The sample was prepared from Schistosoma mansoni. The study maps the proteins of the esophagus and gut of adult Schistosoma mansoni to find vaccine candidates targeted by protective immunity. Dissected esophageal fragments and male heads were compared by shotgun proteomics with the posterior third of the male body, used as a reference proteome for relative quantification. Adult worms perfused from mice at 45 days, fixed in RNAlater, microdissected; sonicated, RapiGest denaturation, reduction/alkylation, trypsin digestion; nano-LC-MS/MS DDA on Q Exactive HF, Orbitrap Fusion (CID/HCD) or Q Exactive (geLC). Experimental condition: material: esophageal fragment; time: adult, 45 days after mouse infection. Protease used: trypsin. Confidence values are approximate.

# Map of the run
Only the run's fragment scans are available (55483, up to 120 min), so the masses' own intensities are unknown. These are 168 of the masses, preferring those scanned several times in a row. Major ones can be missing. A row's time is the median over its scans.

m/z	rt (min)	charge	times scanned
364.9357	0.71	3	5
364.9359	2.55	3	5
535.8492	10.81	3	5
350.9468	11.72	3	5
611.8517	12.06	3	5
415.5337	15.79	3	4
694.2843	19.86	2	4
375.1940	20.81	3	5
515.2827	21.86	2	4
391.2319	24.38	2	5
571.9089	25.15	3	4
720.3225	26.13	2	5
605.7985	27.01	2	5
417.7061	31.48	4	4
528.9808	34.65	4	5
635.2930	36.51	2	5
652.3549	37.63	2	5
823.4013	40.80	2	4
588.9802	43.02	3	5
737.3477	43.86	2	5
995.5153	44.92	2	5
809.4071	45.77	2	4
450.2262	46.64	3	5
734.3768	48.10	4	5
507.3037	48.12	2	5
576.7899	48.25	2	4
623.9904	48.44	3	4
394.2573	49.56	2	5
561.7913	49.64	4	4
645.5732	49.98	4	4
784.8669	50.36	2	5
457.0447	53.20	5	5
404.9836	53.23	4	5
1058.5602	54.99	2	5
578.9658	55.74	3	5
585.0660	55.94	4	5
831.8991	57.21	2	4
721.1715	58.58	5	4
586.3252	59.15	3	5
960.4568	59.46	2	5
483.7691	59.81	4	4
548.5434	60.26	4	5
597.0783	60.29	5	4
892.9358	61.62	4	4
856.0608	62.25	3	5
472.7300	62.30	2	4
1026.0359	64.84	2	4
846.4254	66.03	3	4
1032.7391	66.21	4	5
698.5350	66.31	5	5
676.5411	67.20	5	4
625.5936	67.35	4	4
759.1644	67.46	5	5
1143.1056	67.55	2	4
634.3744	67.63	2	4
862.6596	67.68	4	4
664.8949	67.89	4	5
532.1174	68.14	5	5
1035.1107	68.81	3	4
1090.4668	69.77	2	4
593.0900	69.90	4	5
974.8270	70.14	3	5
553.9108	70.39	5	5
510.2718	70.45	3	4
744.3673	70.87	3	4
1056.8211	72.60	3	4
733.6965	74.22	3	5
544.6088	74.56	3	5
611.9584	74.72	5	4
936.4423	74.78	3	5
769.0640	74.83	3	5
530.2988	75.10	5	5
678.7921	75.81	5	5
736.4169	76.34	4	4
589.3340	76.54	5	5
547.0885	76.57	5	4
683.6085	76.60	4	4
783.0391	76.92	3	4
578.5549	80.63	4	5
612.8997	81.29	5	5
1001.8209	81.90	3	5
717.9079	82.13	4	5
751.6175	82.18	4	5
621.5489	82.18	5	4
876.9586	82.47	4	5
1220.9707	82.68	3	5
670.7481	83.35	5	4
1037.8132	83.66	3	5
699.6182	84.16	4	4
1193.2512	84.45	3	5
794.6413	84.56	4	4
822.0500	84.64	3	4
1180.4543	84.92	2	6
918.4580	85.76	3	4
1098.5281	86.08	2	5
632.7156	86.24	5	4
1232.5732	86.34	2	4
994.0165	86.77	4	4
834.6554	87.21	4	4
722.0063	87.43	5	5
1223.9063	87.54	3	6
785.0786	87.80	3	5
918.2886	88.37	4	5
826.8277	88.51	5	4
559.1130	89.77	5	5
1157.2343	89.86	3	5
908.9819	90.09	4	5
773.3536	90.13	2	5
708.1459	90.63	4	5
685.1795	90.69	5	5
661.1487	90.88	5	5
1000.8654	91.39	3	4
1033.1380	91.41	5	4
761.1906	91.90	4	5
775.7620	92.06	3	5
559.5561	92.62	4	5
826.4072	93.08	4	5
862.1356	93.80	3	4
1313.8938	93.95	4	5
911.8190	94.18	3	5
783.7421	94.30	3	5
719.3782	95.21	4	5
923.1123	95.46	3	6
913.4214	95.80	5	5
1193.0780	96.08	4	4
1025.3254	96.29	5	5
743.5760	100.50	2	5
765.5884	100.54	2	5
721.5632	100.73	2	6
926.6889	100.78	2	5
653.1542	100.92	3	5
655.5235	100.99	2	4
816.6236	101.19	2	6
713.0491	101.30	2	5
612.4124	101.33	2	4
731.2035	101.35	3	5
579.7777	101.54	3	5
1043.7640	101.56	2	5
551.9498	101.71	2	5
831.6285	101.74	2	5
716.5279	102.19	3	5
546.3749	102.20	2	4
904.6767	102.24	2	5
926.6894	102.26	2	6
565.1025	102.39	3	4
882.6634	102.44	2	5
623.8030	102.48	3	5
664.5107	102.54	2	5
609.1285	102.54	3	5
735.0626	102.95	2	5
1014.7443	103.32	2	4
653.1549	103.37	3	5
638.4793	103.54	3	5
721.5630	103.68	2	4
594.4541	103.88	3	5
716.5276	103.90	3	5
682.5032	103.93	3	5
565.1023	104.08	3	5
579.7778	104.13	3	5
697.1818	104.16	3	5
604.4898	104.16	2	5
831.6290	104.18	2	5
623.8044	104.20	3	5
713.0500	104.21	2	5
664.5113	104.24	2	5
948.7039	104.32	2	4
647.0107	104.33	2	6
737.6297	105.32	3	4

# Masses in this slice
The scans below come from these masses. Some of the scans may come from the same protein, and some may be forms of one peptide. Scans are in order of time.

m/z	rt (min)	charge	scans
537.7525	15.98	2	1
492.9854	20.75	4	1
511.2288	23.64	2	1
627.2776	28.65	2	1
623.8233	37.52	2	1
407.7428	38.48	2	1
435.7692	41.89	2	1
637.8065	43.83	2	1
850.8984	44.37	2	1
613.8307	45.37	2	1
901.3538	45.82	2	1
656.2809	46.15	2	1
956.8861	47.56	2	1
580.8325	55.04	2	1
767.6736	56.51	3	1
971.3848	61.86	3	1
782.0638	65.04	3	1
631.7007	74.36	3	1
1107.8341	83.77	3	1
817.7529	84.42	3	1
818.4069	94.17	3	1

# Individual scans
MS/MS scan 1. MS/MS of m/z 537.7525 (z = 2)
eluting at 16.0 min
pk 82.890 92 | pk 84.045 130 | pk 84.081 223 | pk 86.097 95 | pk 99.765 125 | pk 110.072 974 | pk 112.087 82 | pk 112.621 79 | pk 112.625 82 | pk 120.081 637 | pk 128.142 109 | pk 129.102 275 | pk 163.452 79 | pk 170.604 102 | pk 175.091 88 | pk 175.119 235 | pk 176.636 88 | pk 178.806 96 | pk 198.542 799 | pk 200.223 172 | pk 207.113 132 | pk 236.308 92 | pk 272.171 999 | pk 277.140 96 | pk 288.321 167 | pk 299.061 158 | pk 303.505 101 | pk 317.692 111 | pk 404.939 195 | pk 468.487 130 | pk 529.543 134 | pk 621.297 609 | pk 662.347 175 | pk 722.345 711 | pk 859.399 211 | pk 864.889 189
Leading candidate: NTHTGYEPR, firm, 99%
Protein: GATA zinc finger domain-containing protein 14-like (G4VRD2)
Identified fragments:
84.045  E-H2O immonium
110.072  H immonium
112.087  R-NH3 immonium
175.119  y1
272.171  y2
621.297  y5
722.345  y6
859.399  y7

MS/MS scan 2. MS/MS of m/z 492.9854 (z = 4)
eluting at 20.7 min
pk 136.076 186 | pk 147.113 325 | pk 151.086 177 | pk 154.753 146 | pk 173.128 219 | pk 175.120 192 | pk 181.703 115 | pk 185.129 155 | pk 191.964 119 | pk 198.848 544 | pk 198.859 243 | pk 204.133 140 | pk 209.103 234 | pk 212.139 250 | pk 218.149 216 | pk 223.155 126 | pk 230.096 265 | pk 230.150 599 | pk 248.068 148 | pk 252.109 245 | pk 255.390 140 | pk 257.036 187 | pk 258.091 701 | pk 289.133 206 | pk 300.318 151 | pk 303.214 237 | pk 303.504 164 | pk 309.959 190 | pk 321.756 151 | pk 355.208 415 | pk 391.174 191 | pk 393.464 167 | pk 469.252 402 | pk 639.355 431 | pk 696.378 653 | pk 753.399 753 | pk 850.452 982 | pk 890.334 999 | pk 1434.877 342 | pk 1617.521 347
Leading candidate: KTPC[Carbamidomethyl]KPC[Carbamidomethyl]SC[Carbamidomethyl]PGGGLNHAK, firm, 99%
Protein: Laminin beta chain-related (A0A5K4ERY9)
Identified fragments:
147.113  y1
209.103  int(HA)
212.139  b2-H2O
218.149  y2
230.096  int(PC[Carbamidomethyl]-CO)
230.150  b2
248.068  int(C[Carbamidomethyl]S)
252.109  int(NH)
258.091  int(PC[Carbamidomethyl])
289.133  int(C[Carbamidomethyl]K)
355.208  y3
469.252  y4
639.355  y6
696.378  y7
753.399  y8
850.452  y9

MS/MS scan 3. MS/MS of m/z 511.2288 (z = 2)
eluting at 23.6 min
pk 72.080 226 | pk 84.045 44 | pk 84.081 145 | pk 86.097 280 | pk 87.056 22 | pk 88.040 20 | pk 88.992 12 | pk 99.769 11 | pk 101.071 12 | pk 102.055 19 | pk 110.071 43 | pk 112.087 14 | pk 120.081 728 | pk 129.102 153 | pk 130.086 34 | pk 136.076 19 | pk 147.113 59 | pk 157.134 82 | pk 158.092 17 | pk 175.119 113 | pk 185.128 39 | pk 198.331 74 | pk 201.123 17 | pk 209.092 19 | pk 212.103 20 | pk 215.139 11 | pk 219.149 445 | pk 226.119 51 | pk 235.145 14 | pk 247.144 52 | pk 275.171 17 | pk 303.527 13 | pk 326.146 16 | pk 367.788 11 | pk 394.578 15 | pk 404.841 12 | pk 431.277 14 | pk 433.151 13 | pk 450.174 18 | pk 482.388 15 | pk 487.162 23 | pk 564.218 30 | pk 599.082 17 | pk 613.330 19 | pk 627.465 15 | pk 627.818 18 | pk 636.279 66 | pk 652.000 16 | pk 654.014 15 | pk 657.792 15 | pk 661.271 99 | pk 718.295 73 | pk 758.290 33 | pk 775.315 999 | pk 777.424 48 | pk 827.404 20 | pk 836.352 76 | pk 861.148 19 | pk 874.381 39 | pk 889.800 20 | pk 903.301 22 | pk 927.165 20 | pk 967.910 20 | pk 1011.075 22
Leading candidate: FVGGPNC[Carbamidomethyl]DR, firm, 99%
Protein: Laminin beta chain-related (A0A5K4ERY9)
Identified fragments:
72.080  V immonium
87.056  N immonium
88.040  D immonium
112.087  R-NH3 immonium
120.081  F immonium
158.092  y1-NH3
175.119  y1
212.103  int(PN)
219.149  a2
247.144  b2
326.146  int(GGPN)
433.151  y3-NH3
450.174  y3
487.162  int(PNC[Carbamidomethyl]D)
564.218  y4
661.271  y5
718.295  y6
758.290  y7-NH3
775.315  y7
874.381  y8

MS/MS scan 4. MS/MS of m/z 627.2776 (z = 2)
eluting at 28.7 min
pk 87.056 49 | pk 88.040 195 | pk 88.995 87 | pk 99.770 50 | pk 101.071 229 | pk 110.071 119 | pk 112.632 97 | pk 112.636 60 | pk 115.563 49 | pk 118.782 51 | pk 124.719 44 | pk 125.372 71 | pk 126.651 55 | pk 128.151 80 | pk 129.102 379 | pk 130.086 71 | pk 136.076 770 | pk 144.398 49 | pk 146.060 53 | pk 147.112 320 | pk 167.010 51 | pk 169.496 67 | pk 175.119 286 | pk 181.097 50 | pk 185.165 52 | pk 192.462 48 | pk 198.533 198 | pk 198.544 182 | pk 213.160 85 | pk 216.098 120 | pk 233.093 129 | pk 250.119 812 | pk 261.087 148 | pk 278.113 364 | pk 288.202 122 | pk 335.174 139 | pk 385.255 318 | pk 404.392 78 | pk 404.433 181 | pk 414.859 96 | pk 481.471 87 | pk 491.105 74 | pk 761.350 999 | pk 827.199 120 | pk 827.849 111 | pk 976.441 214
Leading candidate: NYSQPVDDGMK, good, 90%
Protein: GATA zinc finger domain-containing protein 14-like (G4VRD2)
Identified fragments:
87.056  a1
88.040  D immonium
101.071  Q immonium
129.102  y1-H2O
130.086  y1-NH3
136.076  Y immonium
147.112  y1
216.098  int(SQ)
250.119  a2
261.087  b2-NH3
278.113  b2
335.174  y3
761.350  y7
976.441  y9

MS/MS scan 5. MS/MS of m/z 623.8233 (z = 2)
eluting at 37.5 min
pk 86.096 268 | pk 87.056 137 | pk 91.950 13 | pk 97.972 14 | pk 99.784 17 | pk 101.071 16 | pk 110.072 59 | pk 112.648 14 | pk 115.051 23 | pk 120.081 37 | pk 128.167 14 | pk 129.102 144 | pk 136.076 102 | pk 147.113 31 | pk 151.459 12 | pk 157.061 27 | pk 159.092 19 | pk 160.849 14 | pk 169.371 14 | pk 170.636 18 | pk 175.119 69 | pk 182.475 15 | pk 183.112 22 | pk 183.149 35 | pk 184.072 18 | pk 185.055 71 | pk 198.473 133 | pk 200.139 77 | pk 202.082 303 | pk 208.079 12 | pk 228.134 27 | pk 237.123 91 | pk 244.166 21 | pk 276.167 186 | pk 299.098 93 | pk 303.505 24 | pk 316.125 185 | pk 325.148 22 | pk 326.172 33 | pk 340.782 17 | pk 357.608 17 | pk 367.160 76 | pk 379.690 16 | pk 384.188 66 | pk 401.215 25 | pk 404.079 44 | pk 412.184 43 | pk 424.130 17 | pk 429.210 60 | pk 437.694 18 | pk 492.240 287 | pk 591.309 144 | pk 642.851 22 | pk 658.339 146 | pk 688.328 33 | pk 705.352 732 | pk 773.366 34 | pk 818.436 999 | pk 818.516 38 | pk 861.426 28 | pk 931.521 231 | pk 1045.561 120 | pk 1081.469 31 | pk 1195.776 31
Leading candidate: SNNLLNVSETR, firm, 99%
Protein: GATA zinc finger domain-containing protein 14-like (G4VRD2)
Identified fragments:
86.096  L/I immonium
87.056  N immonium
175.119  y1
184.072  b2-H2O
185.055  b2-NH3
200.139  int(NL-CO)
202.082  b2
228.134  int(NL)
276.167  y2
299.098  b3-NH3
316.125  b3
401.215  a4
412.184  b4-NH3
429.210  b4
492.240  y4
591.309  y5
688.328  y6-NH3
705.352  y6
818.436  y7
931.521  y8
1045.561  y9

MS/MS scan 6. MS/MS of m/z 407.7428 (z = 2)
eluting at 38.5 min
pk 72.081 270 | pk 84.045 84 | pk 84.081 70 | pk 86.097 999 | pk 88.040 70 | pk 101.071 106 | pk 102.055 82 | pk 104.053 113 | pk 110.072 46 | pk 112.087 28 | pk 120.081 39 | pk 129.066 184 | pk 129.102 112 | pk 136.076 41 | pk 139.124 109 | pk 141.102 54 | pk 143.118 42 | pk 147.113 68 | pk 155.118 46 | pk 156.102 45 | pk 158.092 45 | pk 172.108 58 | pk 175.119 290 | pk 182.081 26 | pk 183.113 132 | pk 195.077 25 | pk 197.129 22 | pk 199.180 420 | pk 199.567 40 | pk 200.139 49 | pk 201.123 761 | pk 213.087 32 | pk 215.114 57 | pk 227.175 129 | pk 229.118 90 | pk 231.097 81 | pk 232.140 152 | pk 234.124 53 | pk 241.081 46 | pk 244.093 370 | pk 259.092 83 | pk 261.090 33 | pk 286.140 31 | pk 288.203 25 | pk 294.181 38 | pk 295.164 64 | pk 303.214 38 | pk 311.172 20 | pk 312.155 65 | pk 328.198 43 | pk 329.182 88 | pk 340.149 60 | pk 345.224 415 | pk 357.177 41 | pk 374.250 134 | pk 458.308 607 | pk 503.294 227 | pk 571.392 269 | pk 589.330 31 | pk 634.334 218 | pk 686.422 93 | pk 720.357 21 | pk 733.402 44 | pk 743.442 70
Leading candidate: AGDLLIGR, firm, 99%
Protein: Laminin beta chain-related (A0A5K4ERY9)
Identified fragments:
86.097  L/I immonium
88.040  D immonium
101.071  a2
112.087  R-NH3 immonium
129.066  b2
158.092  y1-NH3
175.119  y1
199.180  int(LL-CO)
201.123  int(DL-CO)
215.114  y2-NH3
227.175  int(LL)
229.118  int(DL)
232.140  y2
244.093  b3
286.140  int(GDL)
328.198  y3-NH3
329.182  a4
345.224  y3
357.177  b4
458.308  y4
571.392  y5
686.422  y6
743.442  y7

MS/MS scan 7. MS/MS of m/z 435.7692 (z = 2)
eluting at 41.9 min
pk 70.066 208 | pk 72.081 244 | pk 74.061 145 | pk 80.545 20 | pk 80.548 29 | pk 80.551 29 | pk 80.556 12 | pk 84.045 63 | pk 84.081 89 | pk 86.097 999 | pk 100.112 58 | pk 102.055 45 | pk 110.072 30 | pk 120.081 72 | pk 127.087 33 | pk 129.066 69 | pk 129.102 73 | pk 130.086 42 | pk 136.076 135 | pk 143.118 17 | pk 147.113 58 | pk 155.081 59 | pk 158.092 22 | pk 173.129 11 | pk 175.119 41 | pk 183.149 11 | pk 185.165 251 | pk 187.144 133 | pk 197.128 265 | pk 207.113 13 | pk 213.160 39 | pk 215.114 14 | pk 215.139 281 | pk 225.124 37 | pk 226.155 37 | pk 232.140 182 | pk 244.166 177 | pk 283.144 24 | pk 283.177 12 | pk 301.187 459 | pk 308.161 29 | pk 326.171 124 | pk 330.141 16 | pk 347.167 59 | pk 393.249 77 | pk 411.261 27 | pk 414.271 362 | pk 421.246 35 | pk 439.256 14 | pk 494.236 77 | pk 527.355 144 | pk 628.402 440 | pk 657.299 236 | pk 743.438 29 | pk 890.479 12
Leading candidate: EITLIGPK, firm, 99%
Protein: Laminin beta chain-related (A0A5K4ERY9)
Identified fragments:
70.066  P immonium
74.061  T immonium
84.045  E-H2O immonium
84.081  K-NH3 immonium
86.097  L/I immonium
102.055  a1
127.087  int(GP-CO)
129.102  y1-H2O
130.086  y1-NH3
147.113  y1
155.081  int(GP)
215.139  a2
225.124  b2-H2O
226.155  y2-H2O
244.166  y2
283.177  y3-H2O
301.187  y3
326.171  b3-H2O
414.271  y4
439.256  b4-H2O
527.355  y5
628.402  y6

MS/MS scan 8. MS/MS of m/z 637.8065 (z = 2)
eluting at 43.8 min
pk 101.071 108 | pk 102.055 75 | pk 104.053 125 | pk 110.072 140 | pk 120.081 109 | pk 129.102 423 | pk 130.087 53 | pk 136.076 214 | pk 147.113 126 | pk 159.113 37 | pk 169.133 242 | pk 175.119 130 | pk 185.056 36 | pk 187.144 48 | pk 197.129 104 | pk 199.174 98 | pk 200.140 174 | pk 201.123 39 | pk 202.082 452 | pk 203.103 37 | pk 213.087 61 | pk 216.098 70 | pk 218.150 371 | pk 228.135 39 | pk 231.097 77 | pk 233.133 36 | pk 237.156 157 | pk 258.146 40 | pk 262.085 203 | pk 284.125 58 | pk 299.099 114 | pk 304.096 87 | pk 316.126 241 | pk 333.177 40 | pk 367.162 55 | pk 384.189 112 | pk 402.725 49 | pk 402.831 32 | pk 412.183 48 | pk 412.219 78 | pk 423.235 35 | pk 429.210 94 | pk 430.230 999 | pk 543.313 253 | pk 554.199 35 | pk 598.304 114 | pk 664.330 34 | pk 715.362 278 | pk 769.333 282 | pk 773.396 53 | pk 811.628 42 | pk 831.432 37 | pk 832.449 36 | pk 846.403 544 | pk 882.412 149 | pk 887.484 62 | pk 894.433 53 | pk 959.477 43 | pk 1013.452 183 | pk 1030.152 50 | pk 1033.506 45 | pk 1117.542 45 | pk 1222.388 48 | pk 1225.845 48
Leading candidate: SNNLMGDIPDAK, firm, 99%
Protein: GATA zinc finger domain-containing protein 14-like (G4VRD2)
Identified fragments:
104.053  M immonium
129.102  y1-H2O
130.087  y1-NH3
147.113  y1
185.056  b2-NH3
200.140  y2-H2O
201.123  y2-NH3
202.082  b2
213.087  int(PD)
218.150  y2
228.135  int(NL)
284.125  int(PDA)
299.099  b3-NH3
304.096  int(MGD)
316.126  b3
333.177  y3
412.183  b4-NH3
412.219  y4-H2O
429.210  b4
430.230  y4
543.313  y5
715.362  y7
846.403  y8
Likely also present: TC[Carbamidomethyl]MIC[Carbamidomethyl]ADTFR, charge 2, m/z 637.77; its peaks: y1 175.119, b2 262.085, y3 423.235, y6 769.333, y7 882.412, y8 1013.452

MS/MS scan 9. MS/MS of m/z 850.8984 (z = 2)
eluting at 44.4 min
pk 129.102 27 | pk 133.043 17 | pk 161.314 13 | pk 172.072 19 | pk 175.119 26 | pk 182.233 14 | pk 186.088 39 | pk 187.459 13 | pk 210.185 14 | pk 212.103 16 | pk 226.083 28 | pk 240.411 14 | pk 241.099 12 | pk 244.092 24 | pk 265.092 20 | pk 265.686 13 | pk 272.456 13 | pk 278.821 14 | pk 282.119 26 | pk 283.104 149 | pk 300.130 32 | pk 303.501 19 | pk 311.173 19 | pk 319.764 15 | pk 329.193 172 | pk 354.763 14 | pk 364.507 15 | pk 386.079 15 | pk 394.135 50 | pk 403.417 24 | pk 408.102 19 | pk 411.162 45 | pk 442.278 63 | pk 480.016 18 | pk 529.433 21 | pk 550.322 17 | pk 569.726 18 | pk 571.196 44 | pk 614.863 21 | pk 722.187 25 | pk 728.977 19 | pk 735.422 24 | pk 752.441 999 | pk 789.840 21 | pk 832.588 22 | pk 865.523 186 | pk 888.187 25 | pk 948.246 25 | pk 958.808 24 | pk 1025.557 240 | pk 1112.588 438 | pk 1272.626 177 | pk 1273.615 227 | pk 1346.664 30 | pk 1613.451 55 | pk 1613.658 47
Leading candidate: ENGQC[Carbamidomethyl]SC[Carbamidomethyl]LPNVIGPR, firm, 99%
Protein: Laminin beta chain-related (A0A5K4ERY9)
Identified fragments:
133.043  C(cam) immonium
172.072  int(NG)
175.119  y1
186.088  int(GQ)
212.103  int(PN)
226.083  b2-H2O
244.092  b2
283.104  b3-H2O
300.130  int(NGQ)
311.173  int(PNV)
329.193  y3
408.102  int(C[Carbamidomethyl]SC[Carbamidomethyl])
411.162  b4-H2O
442.278  y4
571.196  b5-H2O
735.422  y7-NH3
752.441  y7
865.523  y8
1025.557  y9
1112.588  y10
1272.626  y11

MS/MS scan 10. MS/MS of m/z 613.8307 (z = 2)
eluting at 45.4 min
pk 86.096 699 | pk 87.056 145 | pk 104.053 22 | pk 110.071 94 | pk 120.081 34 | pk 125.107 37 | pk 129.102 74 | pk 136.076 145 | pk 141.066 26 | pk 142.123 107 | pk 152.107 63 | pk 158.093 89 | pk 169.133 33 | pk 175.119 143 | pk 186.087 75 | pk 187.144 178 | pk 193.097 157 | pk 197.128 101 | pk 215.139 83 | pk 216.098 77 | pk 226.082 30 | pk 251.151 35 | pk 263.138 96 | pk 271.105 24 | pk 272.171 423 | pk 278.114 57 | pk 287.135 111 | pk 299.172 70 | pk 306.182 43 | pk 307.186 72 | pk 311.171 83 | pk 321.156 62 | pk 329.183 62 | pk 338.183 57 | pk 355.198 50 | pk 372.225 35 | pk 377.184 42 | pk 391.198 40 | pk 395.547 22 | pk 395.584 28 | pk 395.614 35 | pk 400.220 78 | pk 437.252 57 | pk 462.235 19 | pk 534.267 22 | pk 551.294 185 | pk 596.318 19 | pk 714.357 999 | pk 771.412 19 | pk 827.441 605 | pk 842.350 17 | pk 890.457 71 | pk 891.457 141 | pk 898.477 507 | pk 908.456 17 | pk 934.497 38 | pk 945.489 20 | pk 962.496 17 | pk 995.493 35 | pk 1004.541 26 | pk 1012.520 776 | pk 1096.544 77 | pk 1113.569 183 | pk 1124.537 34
Leading candidate: LTNALYNVYR, firm, 99%
Protein: Laminin beta chain-related (A0A5K4ERY9)
Identified fragments:
86.096  L/I immonium
87.056  N immonium
136.076  Y immonium
158.093  y1-NH3
175.119  y1
186.087  int(NA)
187.144  a2
197.128  b2-H2O
215.139  b2
216.098  int(TN)
263.138  int(VY)
278.114  int(YN)
287.135  int(TNA)
299.172  int(NAL)
311.171  b3-H2O
321.156  y2-NH3
329.183  b3
338.183  y2
372.225  a4
377.184  int(YNV)
391.198  int(LYN)
400.220  b4
437.252  y3
462.235  int(NALY)
534.267  y4-NH3
551.294  y4
714.357  y5
827.441  y6
898.477  y7
995.493  y8-NH3
1012.520  y8
1096.544  y9-NH3
1113.569  y9

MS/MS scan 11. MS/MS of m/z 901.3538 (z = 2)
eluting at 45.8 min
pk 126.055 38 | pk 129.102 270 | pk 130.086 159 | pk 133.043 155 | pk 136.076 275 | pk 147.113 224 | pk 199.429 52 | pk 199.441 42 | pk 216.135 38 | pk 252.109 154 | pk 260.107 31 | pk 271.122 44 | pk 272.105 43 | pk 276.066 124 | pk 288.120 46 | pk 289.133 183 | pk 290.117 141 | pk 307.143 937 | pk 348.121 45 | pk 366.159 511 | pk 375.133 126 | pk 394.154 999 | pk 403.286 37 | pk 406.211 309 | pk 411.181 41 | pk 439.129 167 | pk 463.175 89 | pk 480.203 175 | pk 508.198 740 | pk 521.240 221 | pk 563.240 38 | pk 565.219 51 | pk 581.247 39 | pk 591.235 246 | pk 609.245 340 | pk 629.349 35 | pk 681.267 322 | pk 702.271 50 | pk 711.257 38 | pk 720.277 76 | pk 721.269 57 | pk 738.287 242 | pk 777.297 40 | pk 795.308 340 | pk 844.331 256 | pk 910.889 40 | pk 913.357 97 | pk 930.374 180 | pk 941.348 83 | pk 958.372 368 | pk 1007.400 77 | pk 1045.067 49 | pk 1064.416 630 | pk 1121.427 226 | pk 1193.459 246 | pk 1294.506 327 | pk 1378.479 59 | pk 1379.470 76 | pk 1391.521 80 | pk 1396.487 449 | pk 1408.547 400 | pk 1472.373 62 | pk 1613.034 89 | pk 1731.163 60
Leading candidate: C[Pyro-carbamidomethyl]LHNTEGYYC[Carbamidomethyl]DVC[Carbamidomethyl]K, fair, 70%; else anything else, speculative, 30%
Protein: Laminin beta chain-related (A0A5K4ERY9), if the peptide is right
Identified fragments:
129.102  y1-H2O
130.086  y1-NH3
133.043  C(cam) immonium
136.076  Y immonium
147.113  y1
252.109  int(HN)
260.107  int(VC[Carbamidomethyl])
276.066  int(C[Carbamidomethyl]D)
288.120  int(TEG)
289.133  y2-H2O
290.117  y2-NH3
307.143  y2
366.159  a3
375.133  int(C[Carbamidomethyl]DV)
394.154  b3
406.211  y3
439.129  int(YC[Carbamidomethyl]D)
480.203  a4
508.198  b4
521.240  y4
581.247  a5
591.235  b5-H2O
609.245  b5
681.267  y5
720.277  b6-H2O
738.287  b6
777.297  b7-H2O
795.308  b7
844.331  y6
930.374  a8
941.348  b8-NH3
958.372  b8
1007.400  y7
1064.416  y8
1121.427  b9
1193.459  y9
1294.506  y10
1378.479  b11-H2O
1379.470  b11-NH3
1391.521  y11-NH3
1396.487  b11
1408.547  y11

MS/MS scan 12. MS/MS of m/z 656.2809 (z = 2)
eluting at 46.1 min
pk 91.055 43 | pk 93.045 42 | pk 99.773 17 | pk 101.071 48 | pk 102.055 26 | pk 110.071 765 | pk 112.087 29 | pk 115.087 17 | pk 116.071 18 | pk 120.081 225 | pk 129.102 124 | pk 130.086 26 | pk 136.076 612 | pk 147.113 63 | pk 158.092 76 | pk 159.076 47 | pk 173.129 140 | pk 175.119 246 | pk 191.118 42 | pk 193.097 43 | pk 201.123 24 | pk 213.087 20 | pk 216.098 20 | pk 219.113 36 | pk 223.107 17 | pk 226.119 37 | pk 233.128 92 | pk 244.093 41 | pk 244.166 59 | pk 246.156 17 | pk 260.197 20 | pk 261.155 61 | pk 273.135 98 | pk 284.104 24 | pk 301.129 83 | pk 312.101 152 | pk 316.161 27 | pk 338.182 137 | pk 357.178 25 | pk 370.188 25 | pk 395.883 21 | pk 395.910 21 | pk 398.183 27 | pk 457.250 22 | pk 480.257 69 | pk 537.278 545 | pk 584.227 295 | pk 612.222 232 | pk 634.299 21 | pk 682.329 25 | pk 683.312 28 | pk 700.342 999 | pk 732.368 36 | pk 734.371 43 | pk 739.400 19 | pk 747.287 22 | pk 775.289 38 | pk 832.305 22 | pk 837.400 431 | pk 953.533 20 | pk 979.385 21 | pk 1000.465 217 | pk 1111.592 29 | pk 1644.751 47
Leading candidate: C[Pyro-carbamidomethyl]APYHYGFSAR, fair, 70%; else anything else, speculative, 30%
Protein: Laminin beta chain-related (A0A5K4ERY9), if the peptide is right
Identified fragments:
110.071  H immonium
112.087  R-NH3 immonium
120.081  F immonium
136.076  Y immonium
158.092  y1-NH3
159.076  int(SA)
175.119  y1
246.156  y2
273.135  int(YH-CO)
284.104  a3
301.129  int(YH)
312.101  b3
316.161  y3-NH3
398.183  int(PYH)
480.257  y4
537.278  y5
584.227  a5
612.222  b5
682.329  y6-H2O
683.312  y6-NH3
700.342  y6
747.287  a6
775.289  b6
832.305  b7
837.400  y7
979.385  b8
1000.465  y8

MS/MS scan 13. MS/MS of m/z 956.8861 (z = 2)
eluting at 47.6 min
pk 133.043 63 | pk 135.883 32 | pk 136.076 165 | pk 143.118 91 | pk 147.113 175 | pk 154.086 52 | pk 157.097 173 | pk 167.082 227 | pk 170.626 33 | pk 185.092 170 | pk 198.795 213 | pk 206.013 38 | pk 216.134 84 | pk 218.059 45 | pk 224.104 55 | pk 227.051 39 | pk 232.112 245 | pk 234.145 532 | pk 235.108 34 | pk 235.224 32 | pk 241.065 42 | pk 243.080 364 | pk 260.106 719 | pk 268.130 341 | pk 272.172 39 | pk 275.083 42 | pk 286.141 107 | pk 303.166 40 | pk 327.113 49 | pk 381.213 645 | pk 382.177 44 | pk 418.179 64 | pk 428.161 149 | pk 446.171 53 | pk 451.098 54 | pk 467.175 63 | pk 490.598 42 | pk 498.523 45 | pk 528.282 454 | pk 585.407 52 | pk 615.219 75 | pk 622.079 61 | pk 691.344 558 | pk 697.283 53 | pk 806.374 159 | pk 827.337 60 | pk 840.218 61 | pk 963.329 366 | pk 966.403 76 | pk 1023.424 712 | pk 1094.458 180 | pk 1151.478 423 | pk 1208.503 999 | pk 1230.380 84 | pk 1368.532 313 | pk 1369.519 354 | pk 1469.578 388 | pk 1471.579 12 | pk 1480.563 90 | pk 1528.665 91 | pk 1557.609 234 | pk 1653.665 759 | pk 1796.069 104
Leading candidate: VC[Carbamidomethyl]PSTC[Carbamidomethyl]GGAGC[Carbamidomethyl]DYFFSK, firm, 99%
Protein: Laminin beta chain-related (A0A5K4ERY9)
Identified fragments:
133.043  C(cam) immonium
136.076  Y immonium
147.113  y1
157.097  int(PS-CO)
167.082  int(PS-H2O)
185.092  int(PS)
216.134  y2-H2O
218.059  int(C[Carbamidomethyl]G)
232.112  a2
234.145  y2
235.108  int(FS)
260.106  b2
268.130  int(PST-H2O)
275.083  int(C[Carbamidomethyl]GG)
286.141  int(PST)
381.213  y3
382.177  int(FFS)
446.171  int(C[Carbamidomethyl]PST)
528.282  y4
691.344  y5
806.374  y6
827.337  y15^2+
966.403  y7
1023.424  y8
1094.458  y9
1151.478  y10
1208.503  y11
1368.532  y12
1469.578  y13
1653.665  y15

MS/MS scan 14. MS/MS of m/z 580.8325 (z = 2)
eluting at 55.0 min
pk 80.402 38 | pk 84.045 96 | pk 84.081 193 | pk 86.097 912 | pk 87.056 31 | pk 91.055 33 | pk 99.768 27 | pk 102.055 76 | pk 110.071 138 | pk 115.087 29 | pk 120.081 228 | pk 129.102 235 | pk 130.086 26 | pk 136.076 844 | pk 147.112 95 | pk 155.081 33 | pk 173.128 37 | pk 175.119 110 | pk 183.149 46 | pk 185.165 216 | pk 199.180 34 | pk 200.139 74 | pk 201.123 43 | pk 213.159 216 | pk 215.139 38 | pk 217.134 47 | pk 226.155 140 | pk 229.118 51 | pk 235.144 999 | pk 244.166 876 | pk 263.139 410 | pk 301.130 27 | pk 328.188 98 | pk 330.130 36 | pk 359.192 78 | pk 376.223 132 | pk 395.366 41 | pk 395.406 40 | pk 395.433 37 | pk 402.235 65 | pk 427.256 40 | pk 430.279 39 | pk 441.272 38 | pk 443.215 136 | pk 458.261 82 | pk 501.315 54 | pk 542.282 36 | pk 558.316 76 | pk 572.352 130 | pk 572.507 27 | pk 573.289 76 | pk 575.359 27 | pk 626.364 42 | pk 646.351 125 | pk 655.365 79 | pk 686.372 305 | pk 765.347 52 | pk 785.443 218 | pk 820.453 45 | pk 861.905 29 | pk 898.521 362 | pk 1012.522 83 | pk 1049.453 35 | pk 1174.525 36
Leading candidate: YVIVLDVDPK, firm, 99%
Protein: Laminin beta chain-related (A0A5K4ERY9)
Identified fragments:
84.081  K-NH3 immonium
86.097  L/I immonium
129.102  y1-H2O
130.086  y1-NH3
136.076  Y immonium
147.112  y1
185.165  int(VI-CO)
201.123  int(LD-CO)
213.159  int(VI)
226.155  y2-H2O
229.118  int(LD)
235.144  a2
244.166  y2
263.139  b2
328.188  int(VLD)
330.130  int(DVD)
359.192  y3
376.223  b3
427.256  int(VLDV)
441.272  int(IVLD)
443.215  int(LDVD)
458.261  y4
573.289  y5
686.372  y6
785.443  y7
898.521  y8

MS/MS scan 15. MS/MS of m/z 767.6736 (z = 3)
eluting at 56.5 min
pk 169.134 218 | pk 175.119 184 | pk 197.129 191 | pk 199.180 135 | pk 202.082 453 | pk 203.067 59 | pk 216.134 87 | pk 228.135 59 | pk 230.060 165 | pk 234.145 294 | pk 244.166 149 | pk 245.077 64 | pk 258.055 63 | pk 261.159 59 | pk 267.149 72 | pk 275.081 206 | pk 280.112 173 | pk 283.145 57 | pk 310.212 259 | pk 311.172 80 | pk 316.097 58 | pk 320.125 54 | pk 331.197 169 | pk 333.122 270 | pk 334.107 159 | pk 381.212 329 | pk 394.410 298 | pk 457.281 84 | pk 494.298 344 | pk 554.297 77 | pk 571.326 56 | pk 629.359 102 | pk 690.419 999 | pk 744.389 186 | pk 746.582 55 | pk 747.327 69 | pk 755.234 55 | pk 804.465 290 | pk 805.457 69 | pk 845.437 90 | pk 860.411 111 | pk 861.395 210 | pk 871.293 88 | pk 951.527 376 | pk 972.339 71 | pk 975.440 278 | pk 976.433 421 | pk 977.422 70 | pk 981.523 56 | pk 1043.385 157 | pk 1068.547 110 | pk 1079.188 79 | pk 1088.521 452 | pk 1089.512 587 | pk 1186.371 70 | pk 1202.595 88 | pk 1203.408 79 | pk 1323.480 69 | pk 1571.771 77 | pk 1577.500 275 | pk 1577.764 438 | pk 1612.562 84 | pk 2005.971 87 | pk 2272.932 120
Leading candidate: C[Carbamidomethyl]NC[Carbamidomethyl]NNHATAC[Carbamidomethyl]FFNPVLFSK, firm, 99%
Protein: Laminin beta chain-related (A0A5K4ERY9)
Identified fragments:
216.134  y2-H2O
234.145  y2
258.055  b2-NH3
275.081  b2
310.212  int(PVL)
311.172  int(NPV)
333.122  int(TAC[Carbamidomethyl])
381.212  y3
457.281  int(PVLF)
494.298  y4
690.419  y6
804.465  y7
871.293  b7
951.527  y8
972.339  b8
1043.385  b9
1186.371  b10-NH3
1203.408  b10

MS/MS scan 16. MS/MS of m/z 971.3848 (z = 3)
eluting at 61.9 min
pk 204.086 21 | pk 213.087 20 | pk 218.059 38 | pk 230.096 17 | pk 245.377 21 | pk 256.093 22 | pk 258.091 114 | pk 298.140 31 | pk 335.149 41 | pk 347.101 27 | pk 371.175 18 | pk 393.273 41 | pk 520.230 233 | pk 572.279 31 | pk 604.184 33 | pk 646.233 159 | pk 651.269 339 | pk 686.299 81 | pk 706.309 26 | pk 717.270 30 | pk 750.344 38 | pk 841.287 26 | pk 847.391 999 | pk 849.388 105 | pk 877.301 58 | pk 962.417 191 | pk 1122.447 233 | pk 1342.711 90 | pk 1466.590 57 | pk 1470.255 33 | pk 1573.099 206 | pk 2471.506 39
Leading candidate: GC[Carbamidomethyl]EPC[Carbamidomethyl]LC[Carbamidomethyl]DPTGSIDDLC[Carbamidomethyl]DPVMGQC[Carbamidomethyl]R, firm, 99%
Protein: Laminin beta chain-related (A0A5K4ERY9)
Identified fragments:
213.087  int(DP)
218.059  b2
230.096  int(PC[Carbamidomethyl]-CO)
258.091  int(PC[Carbamidomethyl])
335.149  y2
347.101  b3
371.175  int(PC[Carbamidomethyl]L)
520.230  y4
604.184  b5
646.233  int(PC[Carbamidomethyl]LC[Carbamidomethyl]D)
651.269  y5
717.270  b6
750.344  y6
847.391  y7
877.301  b7
962.417  y8
1122.447  y9

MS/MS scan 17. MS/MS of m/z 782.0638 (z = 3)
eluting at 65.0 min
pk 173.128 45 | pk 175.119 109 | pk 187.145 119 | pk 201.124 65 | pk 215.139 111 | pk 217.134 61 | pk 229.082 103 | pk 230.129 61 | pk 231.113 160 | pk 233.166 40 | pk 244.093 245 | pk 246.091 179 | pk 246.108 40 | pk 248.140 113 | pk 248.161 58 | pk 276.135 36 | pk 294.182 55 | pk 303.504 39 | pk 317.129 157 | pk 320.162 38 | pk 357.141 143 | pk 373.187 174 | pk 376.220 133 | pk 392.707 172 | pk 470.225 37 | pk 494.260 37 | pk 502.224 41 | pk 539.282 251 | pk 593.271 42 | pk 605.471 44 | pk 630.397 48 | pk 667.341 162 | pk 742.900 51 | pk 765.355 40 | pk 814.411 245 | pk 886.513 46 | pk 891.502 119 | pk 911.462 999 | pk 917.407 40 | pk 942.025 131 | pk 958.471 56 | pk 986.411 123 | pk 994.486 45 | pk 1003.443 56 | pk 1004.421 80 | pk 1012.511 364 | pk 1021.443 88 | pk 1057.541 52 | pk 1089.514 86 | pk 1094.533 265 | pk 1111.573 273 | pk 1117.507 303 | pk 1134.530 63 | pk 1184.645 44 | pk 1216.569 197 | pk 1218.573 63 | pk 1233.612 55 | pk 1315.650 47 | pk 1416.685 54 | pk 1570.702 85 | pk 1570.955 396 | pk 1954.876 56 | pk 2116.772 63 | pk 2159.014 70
Leading candidate: QFGSGDRWSIVVTPFQYGATK, firm, 99%
Protein: Laminin beta chain-related (A0A5K4ERY9)
Identified fragments:
173.128  int(SI-CO)
201.124  int(SI)
248.140  a2
248.161  y2
276.135  b2
373.187  int(PFQ)
376.220  y4
502.224  b9-H2O^2+
539.282  y5
593.271  int(PFQYG)
667.341  y6
814.411  y7
911.462  y8
1003.443  b9-H2O
1004.421  b9-NH3
1012.511  y9
1021.443  b9
1111.573  y10
1117.507  b10-NH3
1134.530  b10
1216.569  b11-NH3
1233.612  b11
1315.650  b12-NH3
1416.685  b13-NH3
Likely also present: MNAFTALLSGRNPSNAAGLITAR, charge 3, m/z 782.75; its peaks: y1 175.119, b2 246.091, b3 317.129, y6 630.397, y9 886.513, y12 1184.645

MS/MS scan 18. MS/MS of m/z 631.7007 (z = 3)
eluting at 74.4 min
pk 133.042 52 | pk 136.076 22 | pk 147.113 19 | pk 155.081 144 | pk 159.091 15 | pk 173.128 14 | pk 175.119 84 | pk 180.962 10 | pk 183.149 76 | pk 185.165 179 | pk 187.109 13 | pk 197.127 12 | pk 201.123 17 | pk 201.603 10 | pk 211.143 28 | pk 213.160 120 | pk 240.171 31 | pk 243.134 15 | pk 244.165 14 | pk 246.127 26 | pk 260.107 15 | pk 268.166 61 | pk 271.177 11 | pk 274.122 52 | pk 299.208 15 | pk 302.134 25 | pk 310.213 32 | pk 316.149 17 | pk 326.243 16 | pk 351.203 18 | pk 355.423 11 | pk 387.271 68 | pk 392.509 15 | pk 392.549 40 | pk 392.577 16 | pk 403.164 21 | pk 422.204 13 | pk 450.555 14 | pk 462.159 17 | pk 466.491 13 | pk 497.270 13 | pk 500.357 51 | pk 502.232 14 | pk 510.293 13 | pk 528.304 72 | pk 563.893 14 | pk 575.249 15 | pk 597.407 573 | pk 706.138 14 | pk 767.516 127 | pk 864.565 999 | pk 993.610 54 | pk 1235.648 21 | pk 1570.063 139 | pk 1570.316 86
Leading candidate: VIISDVC[Carbamidomethyl]LEPGLPIVLR, firm, 99%
Protein: Laminin beta chain-related (A0A5K4ERY9)
Identified fragments:
133.042  C(cam) immonium
155.081  int(PG)
173.128  int(IS-CO)
175.119  y1
183.149  int(LP-CO)
185.165  a2
201.123  int(IS)
211.143  int(LP)
213.160  b2
243.134  int(LE)
246.127  int(C[Carbamidomethyl]L-CO)
260.107  int(VC[Carbamidomethyl])
268.166  int(PGL)
271.177  y2-NH3
274.122  int(C[Carbamidomethyl]L)
299.208  y5^2+
302.134  int(SDV)
310.213  int(PIV)
316.149  int(ISD)
326.243  b3
387.271  y3
403.164  int(C[Carbamidomethyl]LE)
500.357  y4
502.232  int(VC[Carbamidomethyl]LE)
510.293  b5-H2O
528.304  b5
597.407  y5
767.516  y7
864.565  y8
993.610  y9

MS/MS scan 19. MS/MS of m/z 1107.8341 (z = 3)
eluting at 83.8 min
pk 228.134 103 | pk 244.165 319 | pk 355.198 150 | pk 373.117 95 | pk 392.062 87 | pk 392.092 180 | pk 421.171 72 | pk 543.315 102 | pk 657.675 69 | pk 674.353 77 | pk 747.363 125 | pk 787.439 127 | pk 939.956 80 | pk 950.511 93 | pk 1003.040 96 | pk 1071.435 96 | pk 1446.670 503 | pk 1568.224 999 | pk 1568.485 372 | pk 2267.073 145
Leading candidate: LNYEQVIC[Carbamidomethyl]GGTESFYNPC[Carbamidomethyl]DWTLMGLEPK, good, 90%
Protein: N-acetyltransferase domain-containing protein (A0A5K4F2M1)
Identified fragments:
228.134  b2
244.165  y2
355.198  y3-H2O
373.117  int(PC[Carbamidomethyl]D)
421.171  int(YEQ)
543.315  y5
674.353  y6
747.363  b6
787.439  y7
1446.670  y12

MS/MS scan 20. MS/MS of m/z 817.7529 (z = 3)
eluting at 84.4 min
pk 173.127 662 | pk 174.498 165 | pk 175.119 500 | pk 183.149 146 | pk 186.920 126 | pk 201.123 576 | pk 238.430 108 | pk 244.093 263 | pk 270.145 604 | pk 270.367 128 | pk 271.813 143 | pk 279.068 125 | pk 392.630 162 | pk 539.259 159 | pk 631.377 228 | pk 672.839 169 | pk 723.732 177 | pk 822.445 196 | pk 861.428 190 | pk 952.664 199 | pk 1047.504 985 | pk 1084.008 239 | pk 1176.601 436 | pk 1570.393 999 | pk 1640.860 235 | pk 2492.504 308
Leading candidate: LSSLDQFADSLVKWDDLITER, good, 90%
Protein: Laminin beta chain-related (A0A5K4ERY9)
Identified fragments:
173.127  a2
175.119  y1
201.123  b2
244.093  int(DQ)
270.145  b3-H2O
631.377  y5
861.428  y7
1047.504  y8

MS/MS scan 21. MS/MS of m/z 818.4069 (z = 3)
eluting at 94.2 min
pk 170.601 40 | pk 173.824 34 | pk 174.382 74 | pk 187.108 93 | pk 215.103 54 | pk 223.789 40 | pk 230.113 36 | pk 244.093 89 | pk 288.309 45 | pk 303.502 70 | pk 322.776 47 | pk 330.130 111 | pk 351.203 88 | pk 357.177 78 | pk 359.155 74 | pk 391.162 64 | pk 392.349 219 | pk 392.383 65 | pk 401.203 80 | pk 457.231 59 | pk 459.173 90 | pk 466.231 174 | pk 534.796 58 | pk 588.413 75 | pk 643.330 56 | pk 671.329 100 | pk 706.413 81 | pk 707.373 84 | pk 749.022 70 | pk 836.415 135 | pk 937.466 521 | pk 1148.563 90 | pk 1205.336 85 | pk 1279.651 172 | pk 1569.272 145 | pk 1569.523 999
Leading candidate: VDDVELFDQITQLTEQIDGFK, good, 90%
Protein: Laminin beta chain-related (A0A5K4ERY9)
Identified fragments:
187.108  a2
215.103  b2
330.130  b3
351.203  y3
357.177  int(DQI)
359.155  int(TEQ)
391.162  int(FDQ)
457.231  int(DVEL)
459.173  int(DDVE)
466.231  y4
643.330  a6
671.329  b6
707.373  y6
836.415  y7
937.466  y8
1279.651  y11

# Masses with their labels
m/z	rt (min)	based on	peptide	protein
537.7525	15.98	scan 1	NTHTGYEPR	GATA zinc finger domain-containing protein 14-like (G4VRD2)
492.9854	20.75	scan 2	KTPC[Carbamidomethyl]KPC[Carbamidomethyl]SC[Carbamidomethyl]PGGGLNHAK	Laminin beta chain-related (A0A5K4ERY9)
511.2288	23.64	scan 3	FVGGPNC[Carbamidomethyl]DR	Laminin beta chain-related (A0A5K4ERY9)
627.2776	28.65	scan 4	NYSQPVDDGMK	GATA zinc finger domain-containing protein 14-like (G4VRD2)
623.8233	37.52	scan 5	SNNLLNVSETR	GATA zinc finger domain-containing protein 14-like (G4VRD2)
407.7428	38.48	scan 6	AGDLLIGR	Laminin beta chain-related (A0A5K4ERY9)
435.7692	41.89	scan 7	EITLIGPK	Laminin beta chain-related (A0A5K4ERY9)
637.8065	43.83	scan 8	SNNLMGDIPDAK	GATA zinc finger domain-containing protein 14-like (G4VRD2)
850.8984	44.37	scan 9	ENGQC[Carbamidomethyl]SC[Carbamidomethyl]LPNVIGPR	Laminin beta chain-related (A0A5K4ERY9)
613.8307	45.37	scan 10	LTNALYNVYR	Laminin beta chain-related (A0A5K4ERY9)
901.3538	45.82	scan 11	C[Pyro-carbamidomethyl]LHNTEGYYC[Carbamidomethyl]DVC[Carbamidomethyl]K (uncertain)	Laminin beta chain-related (A0A5K4ERY9), if the peptide is right
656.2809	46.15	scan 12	C[Pyro-carbamidomethyl]APYHYGFSAR (uncertain)	Laminin beta chain-related (A0A5K4ERY9), if the peptide is right
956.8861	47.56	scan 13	VC[Carbamidomethyl]PSTC[Carbamidomethyl]GGAGC[Carbamidomethyl]DYFFSK	Laminin beta chain-related (A0A5K4ERY9)
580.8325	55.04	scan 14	YVIVLDVDPK	Laminin beta chain-related (A0A5K4ERY9)
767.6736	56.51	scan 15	C[Carbamidomethyl]NC[Carbamidomethyl]NNHATAC[Carbamidomethyl]FFNPVLFSK	Laminin beta chain-related (A0A5K4ERY9)
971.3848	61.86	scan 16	GC[Carbamidomethyl]EPC[Carbamidomethyl]LC[Carbamidomethyl]DPTGSIDDLC[Carbamidomethyl]DPVMGQC[Carbamidomethyl]R	Laminin beta chain-related (A0A5K4ERY9)
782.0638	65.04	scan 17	QFGSGDRWSIVVTPFQYGATK	Laminin beta chain-related (A0A5K4ERY9)
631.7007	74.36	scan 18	VIISDVC[Carbamidomethyl]LEPGLPIVLR	Laminin beta chain-related (A0A5K4ERY9)
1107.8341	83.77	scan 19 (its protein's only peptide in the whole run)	LNYEQVIC[Carbamidomethyl]GGTESFYNPC[Carbamidomethyl]DWTLMGLEPK	N-acetyltransferase domain-containing protein (A0A5K4F2M1) (rests on one peptide)
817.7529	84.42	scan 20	LSSLDQFADSLVKWDDLITER	Laminin beta chain-related (A0A5K4ERY9)
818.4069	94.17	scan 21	VDDVELFDQITQLTEQIDGFK	Laminin beta chain-related (A0A5K4ERY9)

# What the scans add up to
- Scans 1, 4, 5 and 8: 4 peptides of GATA zinc finger domain-containing protein 14-like (G4VRD2). These scans cover residues 35-45, 181-189, 198-209 and 227-237 of its 296 residues.
- Scans 2, 3, 6, 7, 9, 10, 13, 14, 15, 16, 17, 18, 20 and 21: 14 peptides of Laminin beta chain-related (A0A5K4ERY9). These scans cover residues 39-46, 362-380, 510-518, 589-596, 601-631, 648-664, 879-896, 1010-1024, 1040-1064, 1218-1238, 1371-1387, 1440-1449 and 1605-1625 of its 1781 residues. Scans 11 and 12 may belong here too.